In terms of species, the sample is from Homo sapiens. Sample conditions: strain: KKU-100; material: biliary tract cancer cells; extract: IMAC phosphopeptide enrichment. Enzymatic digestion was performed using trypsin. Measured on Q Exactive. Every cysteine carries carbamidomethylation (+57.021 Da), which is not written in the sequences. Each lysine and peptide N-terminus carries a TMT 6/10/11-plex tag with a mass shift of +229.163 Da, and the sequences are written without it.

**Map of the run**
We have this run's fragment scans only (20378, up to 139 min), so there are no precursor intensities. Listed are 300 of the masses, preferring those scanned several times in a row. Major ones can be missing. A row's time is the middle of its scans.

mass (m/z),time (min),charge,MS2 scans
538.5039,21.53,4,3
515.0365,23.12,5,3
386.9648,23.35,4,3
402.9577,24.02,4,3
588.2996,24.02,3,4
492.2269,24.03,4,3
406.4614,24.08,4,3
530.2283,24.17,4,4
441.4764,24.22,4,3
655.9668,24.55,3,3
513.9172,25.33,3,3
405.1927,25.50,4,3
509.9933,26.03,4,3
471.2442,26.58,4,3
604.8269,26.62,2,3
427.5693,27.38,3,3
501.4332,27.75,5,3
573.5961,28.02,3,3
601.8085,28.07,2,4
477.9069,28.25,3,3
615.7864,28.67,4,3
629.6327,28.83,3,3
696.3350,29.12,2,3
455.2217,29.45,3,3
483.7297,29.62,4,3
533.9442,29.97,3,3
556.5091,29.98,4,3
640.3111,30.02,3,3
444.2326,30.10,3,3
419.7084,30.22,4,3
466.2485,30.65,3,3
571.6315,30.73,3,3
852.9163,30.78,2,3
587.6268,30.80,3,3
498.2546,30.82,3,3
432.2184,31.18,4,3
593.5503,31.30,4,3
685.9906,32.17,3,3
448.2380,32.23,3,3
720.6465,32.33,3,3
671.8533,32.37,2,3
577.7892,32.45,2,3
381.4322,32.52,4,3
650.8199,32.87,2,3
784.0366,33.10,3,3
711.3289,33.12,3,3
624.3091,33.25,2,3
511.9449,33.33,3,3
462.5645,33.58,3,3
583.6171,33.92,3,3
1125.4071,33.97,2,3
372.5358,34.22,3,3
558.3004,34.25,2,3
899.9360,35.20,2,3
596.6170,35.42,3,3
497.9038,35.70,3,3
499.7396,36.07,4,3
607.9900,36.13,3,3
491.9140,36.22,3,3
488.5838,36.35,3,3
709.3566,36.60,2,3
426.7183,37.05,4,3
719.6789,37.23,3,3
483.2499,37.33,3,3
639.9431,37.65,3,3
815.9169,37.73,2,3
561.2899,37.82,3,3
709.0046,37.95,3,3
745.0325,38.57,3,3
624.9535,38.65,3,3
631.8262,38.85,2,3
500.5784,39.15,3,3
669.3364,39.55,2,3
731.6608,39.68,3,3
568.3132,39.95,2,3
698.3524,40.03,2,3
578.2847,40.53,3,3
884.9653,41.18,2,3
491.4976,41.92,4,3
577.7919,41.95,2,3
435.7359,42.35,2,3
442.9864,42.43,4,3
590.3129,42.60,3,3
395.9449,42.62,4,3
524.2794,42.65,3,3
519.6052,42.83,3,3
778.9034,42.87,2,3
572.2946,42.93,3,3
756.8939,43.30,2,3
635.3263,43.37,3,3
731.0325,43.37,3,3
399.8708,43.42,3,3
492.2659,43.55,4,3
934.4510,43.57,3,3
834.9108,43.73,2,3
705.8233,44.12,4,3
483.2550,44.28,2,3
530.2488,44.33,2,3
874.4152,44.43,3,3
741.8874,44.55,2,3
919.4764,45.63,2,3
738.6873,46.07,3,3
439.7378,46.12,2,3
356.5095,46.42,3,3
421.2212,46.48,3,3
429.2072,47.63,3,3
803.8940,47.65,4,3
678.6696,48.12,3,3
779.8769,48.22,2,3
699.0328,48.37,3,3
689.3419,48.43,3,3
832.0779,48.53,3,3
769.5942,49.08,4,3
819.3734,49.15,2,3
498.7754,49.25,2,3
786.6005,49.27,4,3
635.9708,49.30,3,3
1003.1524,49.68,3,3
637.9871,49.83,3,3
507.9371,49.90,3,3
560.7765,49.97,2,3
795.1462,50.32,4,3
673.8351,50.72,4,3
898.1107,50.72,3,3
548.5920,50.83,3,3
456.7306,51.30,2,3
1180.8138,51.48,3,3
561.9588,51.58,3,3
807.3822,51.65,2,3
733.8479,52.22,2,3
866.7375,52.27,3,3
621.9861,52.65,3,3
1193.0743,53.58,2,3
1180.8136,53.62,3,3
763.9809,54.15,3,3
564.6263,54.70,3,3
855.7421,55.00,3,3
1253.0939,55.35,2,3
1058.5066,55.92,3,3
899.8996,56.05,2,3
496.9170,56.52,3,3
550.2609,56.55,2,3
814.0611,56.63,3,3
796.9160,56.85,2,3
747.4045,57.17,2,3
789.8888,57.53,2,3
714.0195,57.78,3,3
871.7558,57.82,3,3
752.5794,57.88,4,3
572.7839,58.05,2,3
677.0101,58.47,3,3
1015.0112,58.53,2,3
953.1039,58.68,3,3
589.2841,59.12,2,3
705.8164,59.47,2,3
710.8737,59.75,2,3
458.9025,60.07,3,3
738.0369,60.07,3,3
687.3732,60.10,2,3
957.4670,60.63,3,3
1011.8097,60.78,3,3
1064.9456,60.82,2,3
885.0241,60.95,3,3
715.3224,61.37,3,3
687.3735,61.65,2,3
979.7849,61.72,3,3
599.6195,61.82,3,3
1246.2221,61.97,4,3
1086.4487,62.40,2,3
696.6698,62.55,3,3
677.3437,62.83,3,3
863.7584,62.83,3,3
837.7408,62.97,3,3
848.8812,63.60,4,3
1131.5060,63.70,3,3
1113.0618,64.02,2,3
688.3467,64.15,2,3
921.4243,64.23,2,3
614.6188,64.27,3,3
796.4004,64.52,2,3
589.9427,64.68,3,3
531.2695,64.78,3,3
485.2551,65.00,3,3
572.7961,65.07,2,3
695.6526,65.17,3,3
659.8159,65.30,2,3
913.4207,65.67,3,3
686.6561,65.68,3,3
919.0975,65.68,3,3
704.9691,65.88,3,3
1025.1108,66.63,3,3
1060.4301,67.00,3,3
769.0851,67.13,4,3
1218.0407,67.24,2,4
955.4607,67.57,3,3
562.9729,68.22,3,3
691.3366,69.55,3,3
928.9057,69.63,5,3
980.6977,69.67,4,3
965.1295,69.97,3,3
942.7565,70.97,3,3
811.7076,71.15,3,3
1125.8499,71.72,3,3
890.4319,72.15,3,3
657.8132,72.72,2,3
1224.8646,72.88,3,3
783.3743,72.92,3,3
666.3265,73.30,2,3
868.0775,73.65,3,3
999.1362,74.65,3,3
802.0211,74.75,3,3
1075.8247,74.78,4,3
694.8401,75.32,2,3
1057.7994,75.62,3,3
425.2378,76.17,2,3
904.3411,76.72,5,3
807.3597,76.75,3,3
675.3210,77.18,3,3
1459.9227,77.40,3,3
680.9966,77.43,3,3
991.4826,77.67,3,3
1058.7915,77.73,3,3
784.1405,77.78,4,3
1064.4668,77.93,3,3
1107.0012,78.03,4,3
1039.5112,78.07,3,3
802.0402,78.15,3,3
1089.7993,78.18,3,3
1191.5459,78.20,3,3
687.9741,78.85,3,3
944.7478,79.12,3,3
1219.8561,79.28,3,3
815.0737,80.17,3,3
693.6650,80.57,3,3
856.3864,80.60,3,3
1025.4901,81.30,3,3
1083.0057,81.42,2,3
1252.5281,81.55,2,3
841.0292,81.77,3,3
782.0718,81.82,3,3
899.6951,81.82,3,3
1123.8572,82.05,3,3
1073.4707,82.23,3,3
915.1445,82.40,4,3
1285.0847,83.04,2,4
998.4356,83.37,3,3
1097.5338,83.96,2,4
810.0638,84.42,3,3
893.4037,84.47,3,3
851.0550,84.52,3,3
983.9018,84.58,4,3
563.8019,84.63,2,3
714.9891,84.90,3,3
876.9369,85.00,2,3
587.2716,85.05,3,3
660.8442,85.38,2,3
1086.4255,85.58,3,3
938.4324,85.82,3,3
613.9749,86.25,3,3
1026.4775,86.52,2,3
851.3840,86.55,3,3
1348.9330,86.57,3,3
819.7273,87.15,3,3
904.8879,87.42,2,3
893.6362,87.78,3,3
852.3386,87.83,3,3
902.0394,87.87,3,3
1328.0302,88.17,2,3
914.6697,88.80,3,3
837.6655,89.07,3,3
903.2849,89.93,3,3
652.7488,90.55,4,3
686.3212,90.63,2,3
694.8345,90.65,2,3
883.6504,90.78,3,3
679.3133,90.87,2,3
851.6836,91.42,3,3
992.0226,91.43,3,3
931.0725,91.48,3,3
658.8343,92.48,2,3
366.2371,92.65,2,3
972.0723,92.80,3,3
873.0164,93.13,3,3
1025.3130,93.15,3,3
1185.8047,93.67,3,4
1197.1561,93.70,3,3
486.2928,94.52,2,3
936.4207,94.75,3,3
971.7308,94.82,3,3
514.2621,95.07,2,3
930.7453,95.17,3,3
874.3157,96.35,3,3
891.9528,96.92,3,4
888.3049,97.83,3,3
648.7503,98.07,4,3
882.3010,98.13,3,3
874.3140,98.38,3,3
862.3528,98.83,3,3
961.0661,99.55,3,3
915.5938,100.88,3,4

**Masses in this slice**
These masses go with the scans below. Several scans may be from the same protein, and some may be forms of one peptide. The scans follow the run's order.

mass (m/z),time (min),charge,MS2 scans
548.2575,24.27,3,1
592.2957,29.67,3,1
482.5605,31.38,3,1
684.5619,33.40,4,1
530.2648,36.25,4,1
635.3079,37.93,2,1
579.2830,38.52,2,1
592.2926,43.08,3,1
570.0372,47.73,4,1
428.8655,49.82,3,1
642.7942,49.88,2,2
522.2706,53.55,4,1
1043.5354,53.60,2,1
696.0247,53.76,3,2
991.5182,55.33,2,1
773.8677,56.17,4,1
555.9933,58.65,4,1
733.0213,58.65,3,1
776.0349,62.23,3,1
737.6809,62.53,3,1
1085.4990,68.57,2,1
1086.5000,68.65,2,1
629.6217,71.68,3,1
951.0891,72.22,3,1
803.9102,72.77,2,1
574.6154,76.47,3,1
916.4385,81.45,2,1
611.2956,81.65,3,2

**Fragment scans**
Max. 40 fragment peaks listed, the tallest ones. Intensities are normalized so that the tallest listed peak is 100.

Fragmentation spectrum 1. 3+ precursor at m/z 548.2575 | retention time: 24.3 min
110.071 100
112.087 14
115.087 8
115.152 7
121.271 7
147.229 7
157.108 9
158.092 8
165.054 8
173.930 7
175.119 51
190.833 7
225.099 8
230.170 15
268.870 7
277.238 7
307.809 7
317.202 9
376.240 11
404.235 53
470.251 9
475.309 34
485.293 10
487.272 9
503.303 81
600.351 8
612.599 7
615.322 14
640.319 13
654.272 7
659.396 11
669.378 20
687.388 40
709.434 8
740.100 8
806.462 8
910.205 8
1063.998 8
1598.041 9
Peptide: SSVPSHSM(ox)S(ph)SRR [50%]; else SSVPSHSM(ox)SS(ph)RR [30%]; else SSVPSHS(ph)M(ox)SSRR [15%]
Positional isomers that this scan does not fully resolve.
Ion assignments (first sequence): {"imm(H)": 110.07, "imm(R-NH3)": 112.09, "y1-H2O": 157.11, "y1-NH3": 158.09, "y1": 175.12, "int SH": 225.10, "whole tag": 230.17, "b1": 317.20, "a2": 376.24, "b2": 404.24, "a3": 475.31, "b3-H2O": 485.29, "y4-H3PO4": 487.27, "b3": 503.30, "b4": 600.35, "a5": 659.40, "b5-H2O": 669.38, "b5": 687.39}

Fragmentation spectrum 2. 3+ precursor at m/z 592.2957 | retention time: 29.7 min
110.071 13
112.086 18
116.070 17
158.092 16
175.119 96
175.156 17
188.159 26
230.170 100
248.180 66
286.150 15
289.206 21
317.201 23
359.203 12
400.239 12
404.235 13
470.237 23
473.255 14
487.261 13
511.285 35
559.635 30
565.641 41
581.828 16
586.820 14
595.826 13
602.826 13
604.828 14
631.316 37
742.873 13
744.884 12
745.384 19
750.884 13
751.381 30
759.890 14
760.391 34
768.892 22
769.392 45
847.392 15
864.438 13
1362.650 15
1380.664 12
Peptide: SSS(ph)KSEGSPSQR [95%]
Ion assignments: {"imm(R-NH3)": 112.09, "y1-NH3": 158.09, "y1": 175.12, "whole tag": 230.17, "y2-NH3": 286.15, "a1": 289.21, "b1": 317.20, "b2": 404.24, "y4-NH3": 470.24, "b3-H3PO4": 473.26, "y4": 487.26, "prec-H3PO4^3": 559.64, "b8-H3PO4^2": 595.83, "y9^2": 602.83, "y6": 631.32, "y8": 847.39}

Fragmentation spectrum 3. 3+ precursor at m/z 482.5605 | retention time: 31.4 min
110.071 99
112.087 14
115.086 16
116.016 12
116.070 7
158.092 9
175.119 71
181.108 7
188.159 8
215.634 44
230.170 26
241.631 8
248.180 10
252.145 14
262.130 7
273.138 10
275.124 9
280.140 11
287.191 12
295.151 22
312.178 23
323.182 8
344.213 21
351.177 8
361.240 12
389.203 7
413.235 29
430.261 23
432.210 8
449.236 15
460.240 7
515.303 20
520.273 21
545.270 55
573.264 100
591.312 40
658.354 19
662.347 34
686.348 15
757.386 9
Peptide: GGS(ph)CLAAAHHR [99%]
Ion assignments: {"imm(H)": 110.07, "imm(R-NH3)": 112.09, "y1-NH3": 158.09, "y1": 175.12, "whole tag": 230.17, "int HH": 275.12, "int AAH": 280.14, "b1": 287.19, "y2-NH3": 295.15, "y2": 312.18, "b2": 344.21, "int AAAH": 351.18, "b3-H3PO4": 413.24, "y3-NH3": 432.21, "y3": 449.24, "y4": 520.27, "b4-H3PO4": 573.26, "y5": 591.31, "y6": 662.35, "b5-H3PO4": 686.35, "b6-H3PO4": 757.39}

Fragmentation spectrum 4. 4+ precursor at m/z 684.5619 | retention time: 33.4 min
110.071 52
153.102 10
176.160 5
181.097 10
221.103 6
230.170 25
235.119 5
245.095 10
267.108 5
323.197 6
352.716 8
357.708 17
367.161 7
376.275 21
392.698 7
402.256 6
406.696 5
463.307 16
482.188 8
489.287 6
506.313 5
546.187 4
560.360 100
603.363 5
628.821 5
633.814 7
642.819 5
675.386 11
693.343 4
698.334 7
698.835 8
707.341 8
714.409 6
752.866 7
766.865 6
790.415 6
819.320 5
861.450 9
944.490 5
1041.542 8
Peptide: TASRS(ph)PASCHEHPM(ox)ADDPSK [99%]
Ion assignments: {"imm(H)": 110.07, "whole tag": 230.17, "int HP": 235.12, "int PM(ox)": 245.10, "int HE": 267.11, "b4^2": 323.20, "b5-H3PO4^2": 357.71, "y1": 376.28, "b2": 402.26, "b5^2": 406.70, "y2": 463.31, "b3": 489.29, "int PM(ox)ADD": 546.19, "y3": 560.36, "b10-H3PO4^2": 633.81, "y4": 675.39, "b11-H3PO4^2": 698.33, "b11-H3PO4^2 M+1": 698.84, "b5-H3PO4": 714.41, "b12-H3PO4^2": 766.87, "y5": 790.42, "y6": 861.45, "y7-CH4SO": 944.49, "y8-CH4SO": 1041.54}

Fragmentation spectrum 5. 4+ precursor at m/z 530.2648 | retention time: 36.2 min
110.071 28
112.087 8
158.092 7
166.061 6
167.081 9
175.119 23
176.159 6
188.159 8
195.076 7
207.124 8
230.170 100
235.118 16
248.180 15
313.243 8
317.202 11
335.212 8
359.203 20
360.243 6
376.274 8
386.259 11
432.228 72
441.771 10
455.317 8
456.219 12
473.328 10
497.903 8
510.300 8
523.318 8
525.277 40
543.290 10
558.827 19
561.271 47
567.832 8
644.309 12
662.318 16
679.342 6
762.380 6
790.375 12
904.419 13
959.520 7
Peptide: SN(deam)ET(ph)QNPHKPSPSR [45%]; else SNETQNPHKPS(ph)PSR via the M+1 peak [10%]
Ion assignments (first sequence): {"imm(H)": 110.07, "imm(R-NH3)": 112.09, "y1-NH3": 158.09, "y1": 175.12, "int PH-CO": 207.12, "whole tag": 230.17, "int PH": 235.12, "b1": 317.20, "y3": 359.20, "b2": 432.23, "y6-H2O^2": 441.77, "int KP": 455.32, "y7-H2O^2": 510.30, "y5-H2O": 525.28, "y5": 543.29, "y8-H2O^2": 558.83, "b3": 561.27, "y8^2": 567.83, "b4-H3PO4": 644.31}

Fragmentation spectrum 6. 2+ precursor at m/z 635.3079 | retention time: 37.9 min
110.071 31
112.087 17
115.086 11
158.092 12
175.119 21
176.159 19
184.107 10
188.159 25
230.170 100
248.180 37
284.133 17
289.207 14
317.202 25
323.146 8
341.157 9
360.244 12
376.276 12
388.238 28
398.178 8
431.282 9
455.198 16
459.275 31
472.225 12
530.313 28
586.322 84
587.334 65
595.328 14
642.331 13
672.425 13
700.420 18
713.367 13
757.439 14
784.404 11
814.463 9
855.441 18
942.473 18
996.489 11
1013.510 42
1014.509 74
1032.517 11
Peptide: SAAAGLGGGGS(ph)R [90%]
Ion assignments: {"imm(R-NH3)": 112.09, "y1-NH3": 158.09, "y1": 175.12, "whole tag": 230.17, "a1": 289.21, "b1": 317.20, "a2": 360.24, "b2": 388.24, "a3": 431.28, "b3": 459.28, "y6-H3PO4": 472.23, "b4": 530.31, "prec-H3PO4^2": 586.32, "b5": 587.33, "y8-H3PO4": 642.33, "a6": 672.43, "b6": 700.42, "y9-H3PO4": 713.37, "b7": 757.44, "y10-H3PO4": 784.40, "b8": 814.46, "y11-H3PO4": 855.44}

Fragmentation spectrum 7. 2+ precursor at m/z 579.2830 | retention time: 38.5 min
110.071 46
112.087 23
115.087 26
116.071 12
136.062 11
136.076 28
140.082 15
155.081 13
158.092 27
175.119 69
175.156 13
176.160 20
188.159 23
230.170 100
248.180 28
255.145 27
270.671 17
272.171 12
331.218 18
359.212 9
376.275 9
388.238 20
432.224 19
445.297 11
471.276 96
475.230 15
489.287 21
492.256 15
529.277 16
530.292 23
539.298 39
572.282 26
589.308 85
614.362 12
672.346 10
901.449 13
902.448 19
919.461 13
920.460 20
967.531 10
Peptide: TGT(ph)PPGYR [99%]
Ion assignments: {"imm(R-NH3)": 112.09, "imm(Y)": 136.08, "int PG": 155.08, "y1-NH3": 158.09, "y1": 175.12, "whole tag": 230.17, "b1": 331.22, "b2": 388.24, "b3-H3PO4": 471.28, "y4-NH3": 475.23, "y4": 492.26, "prec-H3PO4^2": 530.29, "y5-NH3": 572.28, "y5": 589.31, "y6-H3PO4": 672.35}

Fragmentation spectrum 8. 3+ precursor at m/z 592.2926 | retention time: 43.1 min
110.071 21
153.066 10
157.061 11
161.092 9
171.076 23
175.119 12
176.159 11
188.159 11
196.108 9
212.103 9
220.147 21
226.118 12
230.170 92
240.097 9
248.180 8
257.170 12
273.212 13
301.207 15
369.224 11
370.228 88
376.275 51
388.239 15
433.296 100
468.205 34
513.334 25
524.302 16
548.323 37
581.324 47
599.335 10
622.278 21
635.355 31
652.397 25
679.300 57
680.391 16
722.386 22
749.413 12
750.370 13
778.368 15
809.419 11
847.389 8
Peptide: AS(ph)PGGVSTSSSDGK [99%]
Ion assignments: {"int PGG": 212.10, "whole tag": 230.17, "a1": 273.21, "b1": 301.21, "b2-H3PO4": 370.23, "y1": 376.28, "y2": 433.30, "b2": 468.21, "b4-H3PO4": 524.30, "y3": 548.32, "b5-H3PO4": 581.32, "b4": 622.28, "y4": 635.36, "b5": 679.30, "b6-H3PO4": 680.39, "y5": 722.39, "a6": 750.37, "b6": 778.37, "y6": 809.42, "b7-H2O": 847.39}

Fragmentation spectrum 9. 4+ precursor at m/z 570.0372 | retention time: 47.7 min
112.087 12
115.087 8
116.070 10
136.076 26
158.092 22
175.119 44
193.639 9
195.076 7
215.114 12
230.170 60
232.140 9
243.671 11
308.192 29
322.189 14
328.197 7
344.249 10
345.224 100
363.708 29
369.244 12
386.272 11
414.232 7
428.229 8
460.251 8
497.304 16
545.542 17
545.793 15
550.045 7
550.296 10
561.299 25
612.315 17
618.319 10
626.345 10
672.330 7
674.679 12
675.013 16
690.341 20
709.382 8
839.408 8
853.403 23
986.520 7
Peptide: RQET(ph)ENKYETDLGR [99%]
Ion assignments: {"imm(R-NH3)": 112.09, "imm(Y)": 136.08, "y1-NH3": 158.09, "y1": 175.12, "b1^2": 193.64, "y2-NH3": 215.11, "whole tag": 230.17, "y2": 232.14, "b3^2": 322.19, "y3-NH3": 328.20, "y3": 345.22, "b4-H3PO4^2": 363.71, "b1": 386.27, "b5-H3PO4^2": 428.23, "y4": 460.25, "b2-NH3": 497.30, "prec-H3PO4^4": 545.54, "prec-H3PO4^4 M+1": 545.79, "y5": 561.30, "b3-NH3": 626.35, "y6-H2O": 672.33, "y6": 690.34, "y7": 853.40}

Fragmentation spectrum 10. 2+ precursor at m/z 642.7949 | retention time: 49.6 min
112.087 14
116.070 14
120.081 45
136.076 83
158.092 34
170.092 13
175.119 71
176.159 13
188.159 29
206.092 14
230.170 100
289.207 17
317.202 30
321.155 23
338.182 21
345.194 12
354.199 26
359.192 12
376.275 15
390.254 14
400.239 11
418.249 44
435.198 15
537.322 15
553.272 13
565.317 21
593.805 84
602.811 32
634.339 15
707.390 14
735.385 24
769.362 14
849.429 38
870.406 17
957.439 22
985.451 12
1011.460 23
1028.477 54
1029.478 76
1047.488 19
Peptide: STFS(ph)TNYR [95%]
Ion assignments: {"imm(R-NH3)": 112.09, "imm(F)": 120.08, "imm(Y)": 136.08, "y1-NH3": 158.09, "y1": 175.12, "whole tag": 230.17, "a1": 289.21, "b1": 317.20, "y2-NH3": 321.16, "y2": 338.18, "a2": 390.25, "b2-H2O": 400.24, "b2": 418.25, "y3-NH3": 435.20, "a3": 537.32, "y4": 553.27, "b3": 565.32, "prec-H3PO4^2": 593.81, "b4-H3PO4": 634.34, "b5-H3PO4": 735.39, "y6-H3PO4": 769.36, "b6-H3PO4": 849.43, "y7-H3PO4": 870.41}

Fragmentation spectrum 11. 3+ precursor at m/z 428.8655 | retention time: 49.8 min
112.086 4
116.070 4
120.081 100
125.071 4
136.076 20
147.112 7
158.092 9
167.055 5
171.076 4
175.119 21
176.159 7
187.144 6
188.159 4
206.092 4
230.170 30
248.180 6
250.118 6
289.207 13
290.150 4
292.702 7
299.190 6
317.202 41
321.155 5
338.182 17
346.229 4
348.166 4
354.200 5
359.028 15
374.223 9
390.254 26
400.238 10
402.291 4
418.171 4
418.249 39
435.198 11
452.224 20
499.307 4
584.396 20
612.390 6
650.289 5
The same neutral mass as scan 10, at another charge and at about the same time. Shared peaks include scan 10's b1, b2, y1 and y2.
Peptide: STFS(ph)TNYR [60%]; else STFST(ph)NYR [40%]
Positional isomers that this scan does not fully resolve.
Ion assignments (first sequence): {"imm(R-NH3)": 112.09, "imm(F)": 120.08, "imm(Y)": 136.08, "y1-NH3": 158.09, "y1": 175.12, "whole tag": 230.17, "a1": 289.21, "b1": 317.20, "y2-NH3": 321.16, "y2": 338.18, "a2": 390.25, "b2-H2O": 400.24, "b2": 418.25, "y3-NH3": 435.20, "y3": 452.22}

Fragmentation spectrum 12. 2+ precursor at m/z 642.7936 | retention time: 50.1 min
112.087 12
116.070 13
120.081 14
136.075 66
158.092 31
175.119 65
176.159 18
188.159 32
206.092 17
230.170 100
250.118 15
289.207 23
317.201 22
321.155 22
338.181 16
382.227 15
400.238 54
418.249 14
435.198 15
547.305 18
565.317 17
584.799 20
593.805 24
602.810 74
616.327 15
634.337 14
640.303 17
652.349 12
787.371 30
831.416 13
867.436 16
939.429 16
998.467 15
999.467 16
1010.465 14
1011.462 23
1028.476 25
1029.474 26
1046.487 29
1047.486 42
The same precursor as scan 10. A modification may sit on another residue here, which would move the fragments between the two sites. Recurring here: scan 10's b1, y1 and y2.
Peptide: ST(ph)FSTNYR [70%]; else STFST(ph)NYR [20%]; else STFS(ph)TNYR [10%]
Positional isomers that this scan does not fully resolve.
Ion assignments (first sequence): {"imm(R-NH3)": 112.09, "imm(F)": 120.08, "imm(Y)": 136.08, "y1-NH3": 158.09, "y1": 175.12, "whole tag": 230.17, "a1": 289.21, "b1": 317.20, "y2-NH3": 321.16, "y2": 338.18, "b2-H3PO4": 400.24, "y3-NH3": 435.20, "b3-H3PO4": 547.31, "prec-H3PO4^2": 593.81, "b4-H3PO4": 634.34, "y5": 640.30, "y6": 787.37}

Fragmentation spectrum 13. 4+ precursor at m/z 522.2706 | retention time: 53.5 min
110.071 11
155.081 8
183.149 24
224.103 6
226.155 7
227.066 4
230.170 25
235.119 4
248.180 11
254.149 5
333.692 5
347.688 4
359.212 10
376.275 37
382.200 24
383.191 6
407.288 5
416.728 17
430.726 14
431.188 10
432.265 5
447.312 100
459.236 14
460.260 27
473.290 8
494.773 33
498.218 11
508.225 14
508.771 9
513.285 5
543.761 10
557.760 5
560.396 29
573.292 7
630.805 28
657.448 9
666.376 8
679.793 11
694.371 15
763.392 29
Peptide: ETPHS(ph)PGVEDAPIAK [99%]
Ion assignments: {"imm(H)": 110.07, "int PG": 155.08, "whole tag": 230.17, "int PH": 235.12, "int PGV": 254.15, "b4^2": 347.69, "b1": 359.21, "y1": 376.28, "b5-H3PO4^2": 382.20, "y12^4": 383.19, "b6-H3PO4^2": 430.73, "b5^2": 431.19, "a2": 432.27, "y2": 447.31, "b7-H3PO4^2": 459.24, "b2": 460.26, "int PGVED": 498.22, "b7^2": 508.23, "b8-H3PO4^2": 508.77, "b8^2": 557.76, "y3": 560.40, "b9-H3PO4^2": 573.29, "b10-H3PO4^2": 630.81, "y4": 657.45, "a4": 666.38, "b10^2": 679.79, "b4": 694.37, "b5-H3PO4": 763.39}

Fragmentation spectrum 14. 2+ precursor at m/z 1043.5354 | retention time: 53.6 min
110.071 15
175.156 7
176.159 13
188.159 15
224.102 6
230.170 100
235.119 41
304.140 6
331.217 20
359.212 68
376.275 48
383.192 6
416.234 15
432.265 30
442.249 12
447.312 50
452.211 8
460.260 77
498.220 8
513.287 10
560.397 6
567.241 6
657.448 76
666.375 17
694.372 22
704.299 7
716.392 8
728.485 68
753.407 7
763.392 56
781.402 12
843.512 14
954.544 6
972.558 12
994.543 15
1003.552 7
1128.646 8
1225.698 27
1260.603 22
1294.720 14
The same neutral mass as scan 13, at another charge and at about the same time. Shared peaks include scan 13's b1, b2, b4, y1, y2, y3 and y4.
Peptide: ETPHS(ph)PGVEDAPIAK [99%]
Ion assignments: {"imm(H)": 110.07, "whole tag": 230.17, "int PH": 235.12, "a1": 331.22, "b1": 359.21, "y1": 376.28, "int PGVE": 383.19, "a2": 432.27, "b2-H2O": 442.25, "y2": 447.31, "b2": 460.26, "int PGVED": 498.22, "y3": 560.40, "y4": 657.45, "a4": 666.38, "b4": 694.37, "y12-H3PO4^2": 716.39, "y5": 728.49, "b5-H3PO4": 763.39, "y6": 843.51, "y7-H2O": 954.54, "y7": 972.56, "prec-H3PO4^2": 994.54, "y9": 1128.65, "y10": 1225.70, "b10-H3PO4": 1260.60, "y11-H3PO4": 1294.72}

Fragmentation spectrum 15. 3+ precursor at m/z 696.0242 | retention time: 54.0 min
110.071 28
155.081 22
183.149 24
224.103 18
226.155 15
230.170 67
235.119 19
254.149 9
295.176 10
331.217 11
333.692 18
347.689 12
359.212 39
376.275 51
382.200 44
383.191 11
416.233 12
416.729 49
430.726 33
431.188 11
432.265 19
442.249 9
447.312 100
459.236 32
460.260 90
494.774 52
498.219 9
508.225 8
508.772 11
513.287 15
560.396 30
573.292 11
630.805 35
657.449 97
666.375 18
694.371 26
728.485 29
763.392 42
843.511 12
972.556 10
The same neutral mass as scan 13, in a different charge state and at about the same time. The peaks in common include scan 13's b4, b4^2, b5^2, b7^2, y1, y2, y3 and y4.
Peptide: ETPHS(ph)PGVEDAPIAK [99%]
Ion assignments: {"imm(H)": 110.07, "int PG": 155.08, "whole tag": 230.17, "int PH": 235.12, "int PGV": 254.15, "a1": 331.22, "b4^2": 347.69, "b1": 359.21, "y1": 376.28, "b5-H3PO4^2": 382.20, "int PGVE": 383.19, "b6-H3PO4^2": 430.73, "b5^2": 431.19, "a2": 432.27, "b2-H2O": 442.25, "y2": 447.31, "b7-H3PO4^2": 459.24, "b2": 460.26, "int PGVED": 498.22, "b7^2": 508.23, "b8-H3PO4^2": 508.77, "y3": 560.40, "b9-H3PO4^2": 573.29, "b10-H3PO4^2": 630.81, "y4": 657.45, "a4": 666.38, "b4": 694.37, "y5": 728.49, "b5-H3PO4": 763.39, "y6": 843.51, "y7": 972.56}

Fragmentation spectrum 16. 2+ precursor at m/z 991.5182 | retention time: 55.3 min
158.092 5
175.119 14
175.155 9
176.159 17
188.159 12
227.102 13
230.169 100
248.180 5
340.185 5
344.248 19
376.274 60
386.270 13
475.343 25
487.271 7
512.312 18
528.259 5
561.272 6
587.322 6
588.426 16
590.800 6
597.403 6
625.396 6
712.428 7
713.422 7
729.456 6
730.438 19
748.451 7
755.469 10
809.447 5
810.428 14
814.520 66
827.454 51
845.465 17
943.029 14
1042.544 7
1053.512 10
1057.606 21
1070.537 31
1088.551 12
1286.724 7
Peptide: unidentified

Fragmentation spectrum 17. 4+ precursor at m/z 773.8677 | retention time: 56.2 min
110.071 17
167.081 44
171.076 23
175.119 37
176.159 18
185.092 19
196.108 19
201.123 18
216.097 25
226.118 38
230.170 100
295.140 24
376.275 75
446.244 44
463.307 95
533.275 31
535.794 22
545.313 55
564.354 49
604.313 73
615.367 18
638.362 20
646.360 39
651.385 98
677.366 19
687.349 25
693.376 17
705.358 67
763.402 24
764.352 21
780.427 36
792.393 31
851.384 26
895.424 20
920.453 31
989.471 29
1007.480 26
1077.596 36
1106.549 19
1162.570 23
Peptide: SEVTS(ph)QSGLSNSSDSLDSSTRPPSVTR via the M+2 peak [50%]; else SEVTSQS(ph)GLSNSSDSLDSSTRPPSVTR via the M+2 peak [5%]
Positional isomers that this scan does not fully resolve.
Ion assignments (first sequence): {"y1": 175.12, "whole tag": 230.17, "b2": 446.24, "y10-NH3^2": 535.79, "b3": 545.31, "y6-H2O": 638.36, "b4": 646.36}

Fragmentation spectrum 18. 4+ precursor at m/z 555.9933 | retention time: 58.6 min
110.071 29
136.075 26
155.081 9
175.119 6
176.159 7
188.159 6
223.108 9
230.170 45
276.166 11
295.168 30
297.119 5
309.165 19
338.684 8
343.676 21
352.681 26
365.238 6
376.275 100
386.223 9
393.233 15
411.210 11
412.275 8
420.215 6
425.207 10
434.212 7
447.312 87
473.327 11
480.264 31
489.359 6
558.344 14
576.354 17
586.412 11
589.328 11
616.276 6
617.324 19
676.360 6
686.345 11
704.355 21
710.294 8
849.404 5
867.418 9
Peptide: YSHSYLS(ph)DS(ph)DTEAK [50%]; else YSHSYLSDS(ph)DT(ph)EAK [25%]; else YSHSYLS(ph)DSDT(ph)EAK [20%]
Positional isomers that this scan does not fully resolve.
Ion assignments (first sequence): {"imm(H)": 110.07, "imm(Y)": 136.08, "whole tag": 230.17, "b3^2": 309.17, "b4-H2O^2": 343.68, "b4^2": 352.68, "a1": 365.24, "y1": 376.28, "b1": 393.23, "b5-H2O^2": 425.21, "b5^2": 434.21, "y2": 447.31, "b2": 480.26, "y3-H2O": 558.34, "y3": 576.35, "a3": 589.33, "b3": 617.32, "a4": 676.36, "b4-H2O": 686.35, "b4": 704.36, "b5-H2O": 849.40, "b5": 867.42}

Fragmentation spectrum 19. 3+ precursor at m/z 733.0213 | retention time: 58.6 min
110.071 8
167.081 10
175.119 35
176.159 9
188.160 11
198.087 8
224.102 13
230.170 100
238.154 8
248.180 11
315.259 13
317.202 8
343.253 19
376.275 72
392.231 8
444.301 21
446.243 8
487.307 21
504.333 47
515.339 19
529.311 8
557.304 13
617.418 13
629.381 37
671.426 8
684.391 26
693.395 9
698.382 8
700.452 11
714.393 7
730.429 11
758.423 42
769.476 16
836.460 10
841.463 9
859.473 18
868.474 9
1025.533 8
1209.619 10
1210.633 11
Peptide: LTANETQSASS(ph)T(ph)LQK [25%]; else LTANETQSAS(ph)ST(ph)LQK [25%]; else LTANETQS(ph)ASST(ph)LQK [15%]; else LTANETQSAS(ph)S(ph)TLQK [15%]
Positional isomers that this scan does not fully resolve.
Ion assignments (first sequence): {"whole tag": 230.17, "a1": 315.26, "b1": 343.25, "y1": 376.28, "b2": 444.30, "y2-NH3": 487.31, "y2": 504.33, "b3": 515.34, "y3": 617.42, "b4": 629.38, "y4-H3PO4": 700.45, "a5": 730.43, "b5": 758.42, "b6-H2O": 841.46, "b6": 859.47}

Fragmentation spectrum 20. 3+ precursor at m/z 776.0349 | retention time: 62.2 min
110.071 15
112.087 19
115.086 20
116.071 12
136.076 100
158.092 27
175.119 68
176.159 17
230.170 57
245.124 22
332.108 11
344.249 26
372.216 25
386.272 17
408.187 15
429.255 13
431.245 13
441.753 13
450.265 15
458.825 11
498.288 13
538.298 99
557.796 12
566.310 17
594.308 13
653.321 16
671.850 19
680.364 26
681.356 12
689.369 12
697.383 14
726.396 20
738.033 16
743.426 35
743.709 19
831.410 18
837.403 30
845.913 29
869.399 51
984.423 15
Peptide: RELDRYS(ph)LDSEDLYSR [99%]
Ion assignments: {"imm(R-NH3)": 112.09, "imm(Y)": 136.08, "y1-NH3": 158.09, "y1": 175.12, "whole tag": 230.17, "y2-NH3": 245.12, "int DSE": 332.11, "b4^2": 372.22, "b1": 386.27, "y3-NH3": 408.19, "b5-NH3^2": 441.75, "b5^2": 450.27, "b2-NH3": 498.29, "y4": 538.30, "b7-H3PO4^2": 566.31, "y5": 653.32, "b9-H3PO4^2": 680.36, "b4-NH3": 726.40, "b4": 743.43, "b12-H3PO4^2": 845.91, "y7": 869.40, "y8": 984.42}

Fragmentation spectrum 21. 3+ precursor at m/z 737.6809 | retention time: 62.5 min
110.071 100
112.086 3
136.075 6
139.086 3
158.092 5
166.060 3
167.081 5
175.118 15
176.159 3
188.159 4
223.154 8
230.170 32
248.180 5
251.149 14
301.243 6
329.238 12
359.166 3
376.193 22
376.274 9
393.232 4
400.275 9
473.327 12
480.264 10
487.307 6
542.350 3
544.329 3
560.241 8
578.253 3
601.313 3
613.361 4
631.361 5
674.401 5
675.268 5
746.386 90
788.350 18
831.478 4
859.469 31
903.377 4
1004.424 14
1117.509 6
Peptide: VASGSDLHLTDIDS(ph)DSNR [90%]
Ion assignments: {"imm(H)": 110.07, "imm(R-NH3)": 112.09, "y1-NH3": 158.09, "y1": 175.12, "int LH-CO": 223.15, "whole tag": 230.17, "int LH": 251.15, "a1": 301.24, "b1": 329.24, "y3-NH3": 359.17, "y3": 376.19, "b2": 400.28, "b3": 487.31, "b4": 544.33, "y5-H3PO4": 560.24, "b5": 631.36, "y6-H3PO4": 675.27, "b6": 746.39, "y7-H3PO4": 788.35, "a7": 831.48, "b7": 859.47, "y8-H3PO4": 903.38, "y9-H3PO4": 1004.42, "y10-H3PO4": 1117.51}

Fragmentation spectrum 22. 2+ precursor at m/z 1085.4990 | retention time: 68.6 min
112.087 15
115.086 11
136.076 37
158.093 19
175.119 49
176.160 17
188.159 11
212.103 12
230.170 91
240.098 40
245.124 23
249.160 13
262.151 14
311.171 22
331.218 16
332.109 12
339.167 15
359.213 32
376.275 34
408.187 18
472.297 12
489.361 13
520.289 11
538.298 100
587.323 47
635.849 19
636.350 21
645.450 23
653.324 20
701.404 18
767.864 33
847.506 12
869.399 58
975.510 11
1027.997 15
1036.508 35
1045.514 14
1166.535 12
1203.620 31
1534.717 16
Relative to scan 20, the neutral mass is about 156.10 Da lighter. Shared peaks include that scan's y1, y4, y5 and y7. Moved by the same mass: scan 20's b4 to 587.32 (b3 here).
Peptide: ELDRYS(ph)LDSEDLYSR [99%]
Ion assignments: {"imm(R-NH3)": 112.09, "imm(Y)": 136.08, "y1-NH3": 158.09, "y1": 175.12, "whole tag": 230.17, "y2-NH3": 245.12, "y2": 262.15, "a1": 331.22, "int DSE": 332.11, "b1": 359.21, "y3-NH3": 408.19, "b2": 472.30, "y4-H2O": 520.29, "y4": 538.30, "b3": 587.32, "y5": 653.32, "b11-H3PO4^2": 767.86, "y7": 869.40, "b6-H3PO4": 975.51, "prec-H3PO4^2": 1036.51, "y10-H3PO4": 1166.54, "b8-H3PO4": 1203.62, "b11-H3PO4": 1534.72}

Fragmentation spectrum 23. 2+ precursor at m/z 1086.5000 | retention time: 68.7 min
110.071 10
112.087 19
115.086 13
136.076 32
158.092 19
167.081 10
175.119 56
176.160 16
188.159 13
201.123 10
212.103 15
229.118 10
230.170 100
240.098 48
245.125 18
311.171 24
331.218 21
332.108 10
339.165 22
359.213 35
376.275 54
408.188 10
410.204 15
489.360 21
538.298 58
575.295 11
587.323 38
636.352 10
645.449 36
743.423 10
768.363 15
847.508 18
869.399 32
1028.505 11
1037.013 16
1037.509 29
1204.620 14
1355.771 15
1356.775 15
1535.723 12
Peptide: ELDRYS(ph)LDSEDLYSR via the M+2 peak [75%]; else ELDRY(ph)SLDSEDLYSR via the M+2 peak [10%]
Positional isomers that this scan does not fully resolve.
Ion assignments (first sequence): {"imm(R-NH3)": 112.09, "imm(Y)": 136.08, "y1-NH3": 158.09, "y1": 175.12, "whole tag": 230.17, "y2-NH3": 245.13, "a1": 331.22, "int DSE": 332.11, "b1": 359.21, "y3-NH3": 408.19, "y4": 538.30, "b3": 587.32, "b4": 743.42, "y7": 869.40}

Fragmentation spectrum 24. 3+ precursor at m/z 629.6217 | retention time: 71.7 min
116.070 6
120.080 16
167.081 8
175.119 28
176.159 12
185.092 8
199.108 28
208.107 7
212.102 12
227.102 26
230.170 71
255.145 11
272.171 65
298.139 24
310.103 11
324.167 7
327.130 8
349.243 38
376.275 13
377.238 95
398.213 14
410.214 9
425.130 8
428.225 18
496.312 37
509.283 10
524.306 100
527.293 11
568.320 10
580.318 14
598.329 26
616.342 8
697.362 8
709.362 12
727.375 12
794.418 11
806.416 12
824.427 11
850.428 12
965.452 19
Peptide: FFPNDDPEAVSS(ph)PR [90%]; else FFPNDDPEAVS(ph)SPR [10%]
Positional isomers that this scan does not fully resolve.
Ion assignments (first sequence): {"imm(F)": 120.08, "y1": 175.12, "int PE-CO": 199.11, "int PN": 212.10, "int PE": 227.10, "whole tag": 230.17, "y2-NH3": 255.15, "y2": 272.17, "int PEA": 298.14, "int PND": 327.13, "a1": 349.24, "b1": 377.24, "y4-H3PO4": 428.23, "a2": 496.31, "b2": 524.31, "y5-H3PO4": 527.29, "y6-H3PO4": 598.33, "y7-H3PO4": 727.38, "y8-H3PO4": 824.43, "b5": 850.43, "b6": 965.45}

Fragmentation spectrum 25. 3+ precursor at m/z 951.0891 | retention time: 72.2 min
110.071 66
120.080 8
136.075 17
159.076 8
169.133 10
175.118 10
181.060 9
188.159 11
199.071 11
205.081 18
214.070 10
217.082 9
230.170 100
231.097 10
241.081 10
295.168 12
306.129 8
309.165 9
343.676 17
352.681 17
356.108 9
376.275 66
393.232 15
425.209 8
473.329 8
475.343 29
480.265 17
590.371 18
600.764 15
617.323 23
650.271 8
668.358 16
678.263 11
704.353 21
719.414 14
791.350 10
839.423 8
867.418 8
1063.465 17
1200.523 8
Peptide: YSHSYLSDSDT(ph)EAKLT(ph)ETN(deam)A [15%]; else YSHSYLS(ph)DSDTEAKLTET(ph)NA via the M+1 peak [10%]; else YSHSYLS(ph)DS(ph)DTEAKLTETNA via the M+1 peak [10%]; else YSHSYLS(ph)DSDTEAKLT(ph)ETNA via the M+1 peak [10%]
Ion assignments (first sequence): {"imm(H)": 110.07, "imm(Y)": 136.08, "y2": 205.08, "whole tag": 230.17, "y3": 306.13, "b3^2": 309.17, "b4-H2O^2": 343.68, "b4^2": 352.68, "b1": 393.23, "b5-H2O^2": 425.21, "b2": 480.27, "b3": 617.32, "b4": 704.35, "a5": 839.42, "b5": 867.42, "b16-NH3^2": 1200.52}

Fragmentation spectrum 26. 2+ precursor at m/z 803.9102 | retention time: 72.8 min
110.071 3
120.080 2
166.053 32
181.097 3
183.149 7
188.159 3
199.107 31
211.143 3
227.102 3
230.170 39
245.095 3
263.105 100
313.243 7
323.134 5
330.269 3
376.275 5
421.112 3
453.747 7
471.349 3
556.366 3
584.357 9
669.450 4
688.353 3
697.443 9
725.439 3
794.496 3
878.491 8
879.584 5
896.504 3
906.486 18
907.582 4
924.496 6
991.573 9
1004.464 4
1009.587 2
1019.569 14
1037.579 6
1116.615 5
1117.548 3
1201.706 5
Peptide: no reliable match

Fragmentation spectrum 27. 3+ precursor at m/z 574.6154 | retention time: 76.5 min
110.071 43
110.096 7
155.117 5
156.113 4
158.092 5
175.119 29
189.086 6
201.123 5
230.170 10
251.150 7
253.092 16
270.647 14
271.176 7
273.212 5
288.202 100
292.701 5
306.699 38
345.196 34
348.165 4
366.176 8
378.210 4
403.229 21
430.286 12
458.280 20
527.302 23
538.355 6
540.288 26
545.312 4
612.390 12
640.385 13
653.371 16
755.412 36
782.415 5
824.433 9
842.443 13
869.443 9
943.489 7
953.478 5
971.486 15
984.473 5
Peptide: DIS(ph)LDSELHDLR [99%]
Ion assignments: {"imm(H)": 110.07, "y1-NH3": 158.09, "y1": 175.12, "whole tag": 230.17, "int LH": 251.15, "int HD": 253.09, "y4^2": 270.65, "y2-NH3": 271.18, "y2": 288.20, "b1": 345.20, "int LHD": 366.18, "y3": 403.23, "a2": 430.29, "b2": 458.28, "b3-H3PO4": 527.30, "y4": 540.29, "b4-H3PO4": 640.39, "y5": 653.37, "b5-H3PO4": 755.41, "y6": 782.42, "b6-H3PO4": 842.44, "y7": 869.44, "b7-H3PO4": 971.49, "y8": 984.47}

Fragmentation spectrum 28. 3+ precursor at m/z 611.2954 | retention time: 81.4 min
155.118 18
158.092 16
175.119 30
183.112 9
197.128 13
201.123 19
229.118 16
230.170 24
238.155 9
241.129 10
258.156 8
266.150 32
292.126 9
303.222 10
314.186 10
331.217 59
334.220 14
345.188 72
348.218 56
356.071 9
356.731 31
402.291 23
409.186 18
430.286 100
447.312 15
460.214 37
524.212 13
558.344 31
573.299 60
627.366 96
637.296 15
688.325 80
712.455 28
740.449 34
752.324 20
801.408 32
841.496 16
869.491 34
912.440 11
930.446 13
Peptide: TVQS(ph)LEIDLDSM(ox)R [99%]
Ion assignments: {"y1-NH3": 158.09, "y1": 175.12, "int ID-CO": 201.12, "int ID": 229.12, "whole tag": 230.17, "y2-CH4SO": 258.16, "a1": 303.22, "b1": 331.22, "y3-CH4SO": 345.19, "a2": 402.29, "y3": 409.19, "b2": 430.29, "y4-CH4SO": 460.21, "y4": 524.21, "b3": 558.34, "y5-CH4SO": 573.30, "b4-H3PO4": 627.37, "y5": 637.30, "y6-CH4SO": 688.33, "b5-H3PO4": 740.45, "y6": 752.32, "y7-CH4SO": 801.41, "b6-H3PO4": 869.49, "y8-CH4SO": 930.45}

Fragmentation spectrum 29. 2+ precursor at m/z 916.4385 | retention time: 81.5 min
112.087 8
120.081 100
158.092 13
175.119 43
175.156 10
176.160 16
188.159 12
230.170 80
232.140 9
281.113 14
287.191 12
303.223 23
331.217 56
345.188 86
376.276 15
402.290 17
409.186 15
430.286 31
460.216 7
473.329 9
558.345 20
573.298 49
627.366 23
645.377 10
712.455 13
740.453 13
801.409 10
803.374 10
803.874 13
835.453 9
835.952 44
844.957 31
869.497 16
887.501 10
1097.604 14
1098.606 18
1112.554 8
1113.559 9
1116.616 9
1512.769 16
The same neutral mass as scan 28, at another charge and at about the same time. Recurring here: scan 28's b1, b2, b3, y1 and y3.
Peptide: TVQS(ph)LEIDLDSM(ox)R [99%]
Ion assignments: {"imm(R-NH3)": 112.09, "y1-NH3": 158.09, "y1": 175.12, "whole tag": 230.17, "a1": 303.22, "b1": 331.22, "y3-CH4SO": 345.19, "a2": 402.29, "y3": 409.19, "b2": 430.29, "y4-CH4SO": 460.22, "b3": 558.35, "y5-CH4SO": 573.30, "b4-H3PO4": 627.37, "b5-H3PO4": 740.45, "y7-CH4SO": 801.41, "b6-H3PO4": 869.50, "b8-H3PO4": 1097.60, "b8-H3PO4 M+1": 1098.61}

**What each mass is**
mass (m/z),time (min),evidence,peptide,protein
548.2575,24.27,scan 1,SSVPSHSM(ox)S(ph)SRR (site uncertain),DLGAP4
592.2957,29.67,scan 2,SSS(ph)KSEGSPSQR,MAP4K4
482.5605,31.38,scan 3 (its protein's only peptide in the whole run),GGS(ph)CLAAAHHR,NUS1 (rests on one peptide)
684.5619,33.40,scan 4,TASRS(ph)PASCHEHPM(ox)ADDPSK,OSBPL10
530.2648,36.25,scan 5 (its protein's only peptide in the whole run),SN(deam)ET(ph)QNPHKPSPSR (only a guess),"PRIMPOL, if the peptide is right (rests on one peptide)"
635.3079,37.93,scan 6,SAAAGLGGGGS(ph)R,OSBPL10
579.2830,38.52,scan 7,TGT(ph)PPGYR,ATN1
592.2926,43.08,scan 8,AS(ph)PGGVSTSSSDGK,ATN1
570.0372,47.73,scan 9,RQET(ph)ENKYETDLGR,SHANK2
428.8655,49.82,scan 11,STFS(ph)TNYR (site uncertain),KRT18 (or a close relative)
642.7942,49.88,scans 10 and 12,STFS(ph)TNYR,KRT18 (or a close relative)
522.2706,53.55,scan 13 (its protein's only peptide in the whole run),ETPHS(ph)PGVEDAPIAK,LIMA1 (rests on one peptide)
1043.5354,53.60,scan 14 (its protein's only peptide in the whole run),ETPHS(ph)PGVEDAPIAK,LIMA1 (rests on one peptide)
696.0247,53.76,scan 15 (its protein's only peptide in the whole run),ETPHS(ph)PGVEDAPIAK,LIMA1 (rests on one peptide)
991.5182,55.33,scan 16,unknown,-
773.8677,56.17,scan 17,SEVTS(ph)QSGLSNSSDSLDSSTRPPSVTR via the M+2 peak (only a guess),"DLGAP4, if the peptide is right"
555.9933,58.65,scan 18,YSHSYLS(ph)DS(ph)DTEAK (site uncertain),MYO18A
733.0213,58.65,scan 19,LTANETQSASS(ph)T(ph)LQK (only a guess),"a variant or close relative of MAP4K4, if the peptide is right"
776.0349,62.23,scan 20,RELDRYS(ph)LDSEDLYSR,SHANK2
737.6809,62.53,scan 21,VASGSDLHLTDIDS(ph)DSNR,MYO18A
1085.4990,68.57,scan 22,ELDRYS(ph)LDSEDLYSR,SHANK2
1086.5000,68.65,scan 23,ELDRYS(ph)LDSEDLYSR via the M+2 peak (site uncertain),SHANK2
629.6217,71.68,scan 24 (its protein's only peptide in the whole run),FFPNDDPEAVSS(ph)PR (site uncertain),RPS6KC1 (rests on one peptide)
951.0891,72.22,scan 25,YSHSYLSDSDT(ph)EAKLT(ph)ETN(deam)A (only a guess),"MYO18A, if the peptide is right"
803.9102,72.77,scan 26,unknown,-
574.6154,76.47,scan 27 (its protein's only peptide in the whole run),DIS(ph)LDSELHDLR,TRIP11 (rests on one peptide)
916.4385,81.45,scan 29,TVQS(ph)LEIDLDSM(ox)R,KRT18 (or a close relative)
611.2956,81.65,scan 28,TVQS(ph)LEIDLDSM(ox)R,KRT18 (or a close relative)

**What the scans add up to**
- Scans 4 and 6: 2 peptides of Oxysterol-binding protein-related protein 10 (OSBPL10, Q9BXB5). These scans cover residues 44-55 and 503-522 of its 764 residues.
- Scans 7 and 8: 2 peptides of Atrophin-1 (ATN1, P54259). These scans cover residues 33-46 and 667-674 of its 1190 residues.
- Scans 9, 20, 22 and 23: 3 peptides of SH3 and multiple ankyrin repeat domains protein 2 (SHANK2, Q9UPX8). These scans cover residues 954-969 and 1275-1288 of its 1849 residues.
- Scans 10, 11, 12, 28 and 29: 2 peptides of Keratin, type I cytoskeletal 18 (KRT18, P05783). These scans cover residues 7-14 and 302-314 of its 430 residues.
- Scans 18 and 21: 2 peptides of Unconventional myosin-XVIIIa (MYO18A, Q92614). These scans cover residues 70-87 and 2035-2048 of its 2054 residues. Scan 25 may belong here too.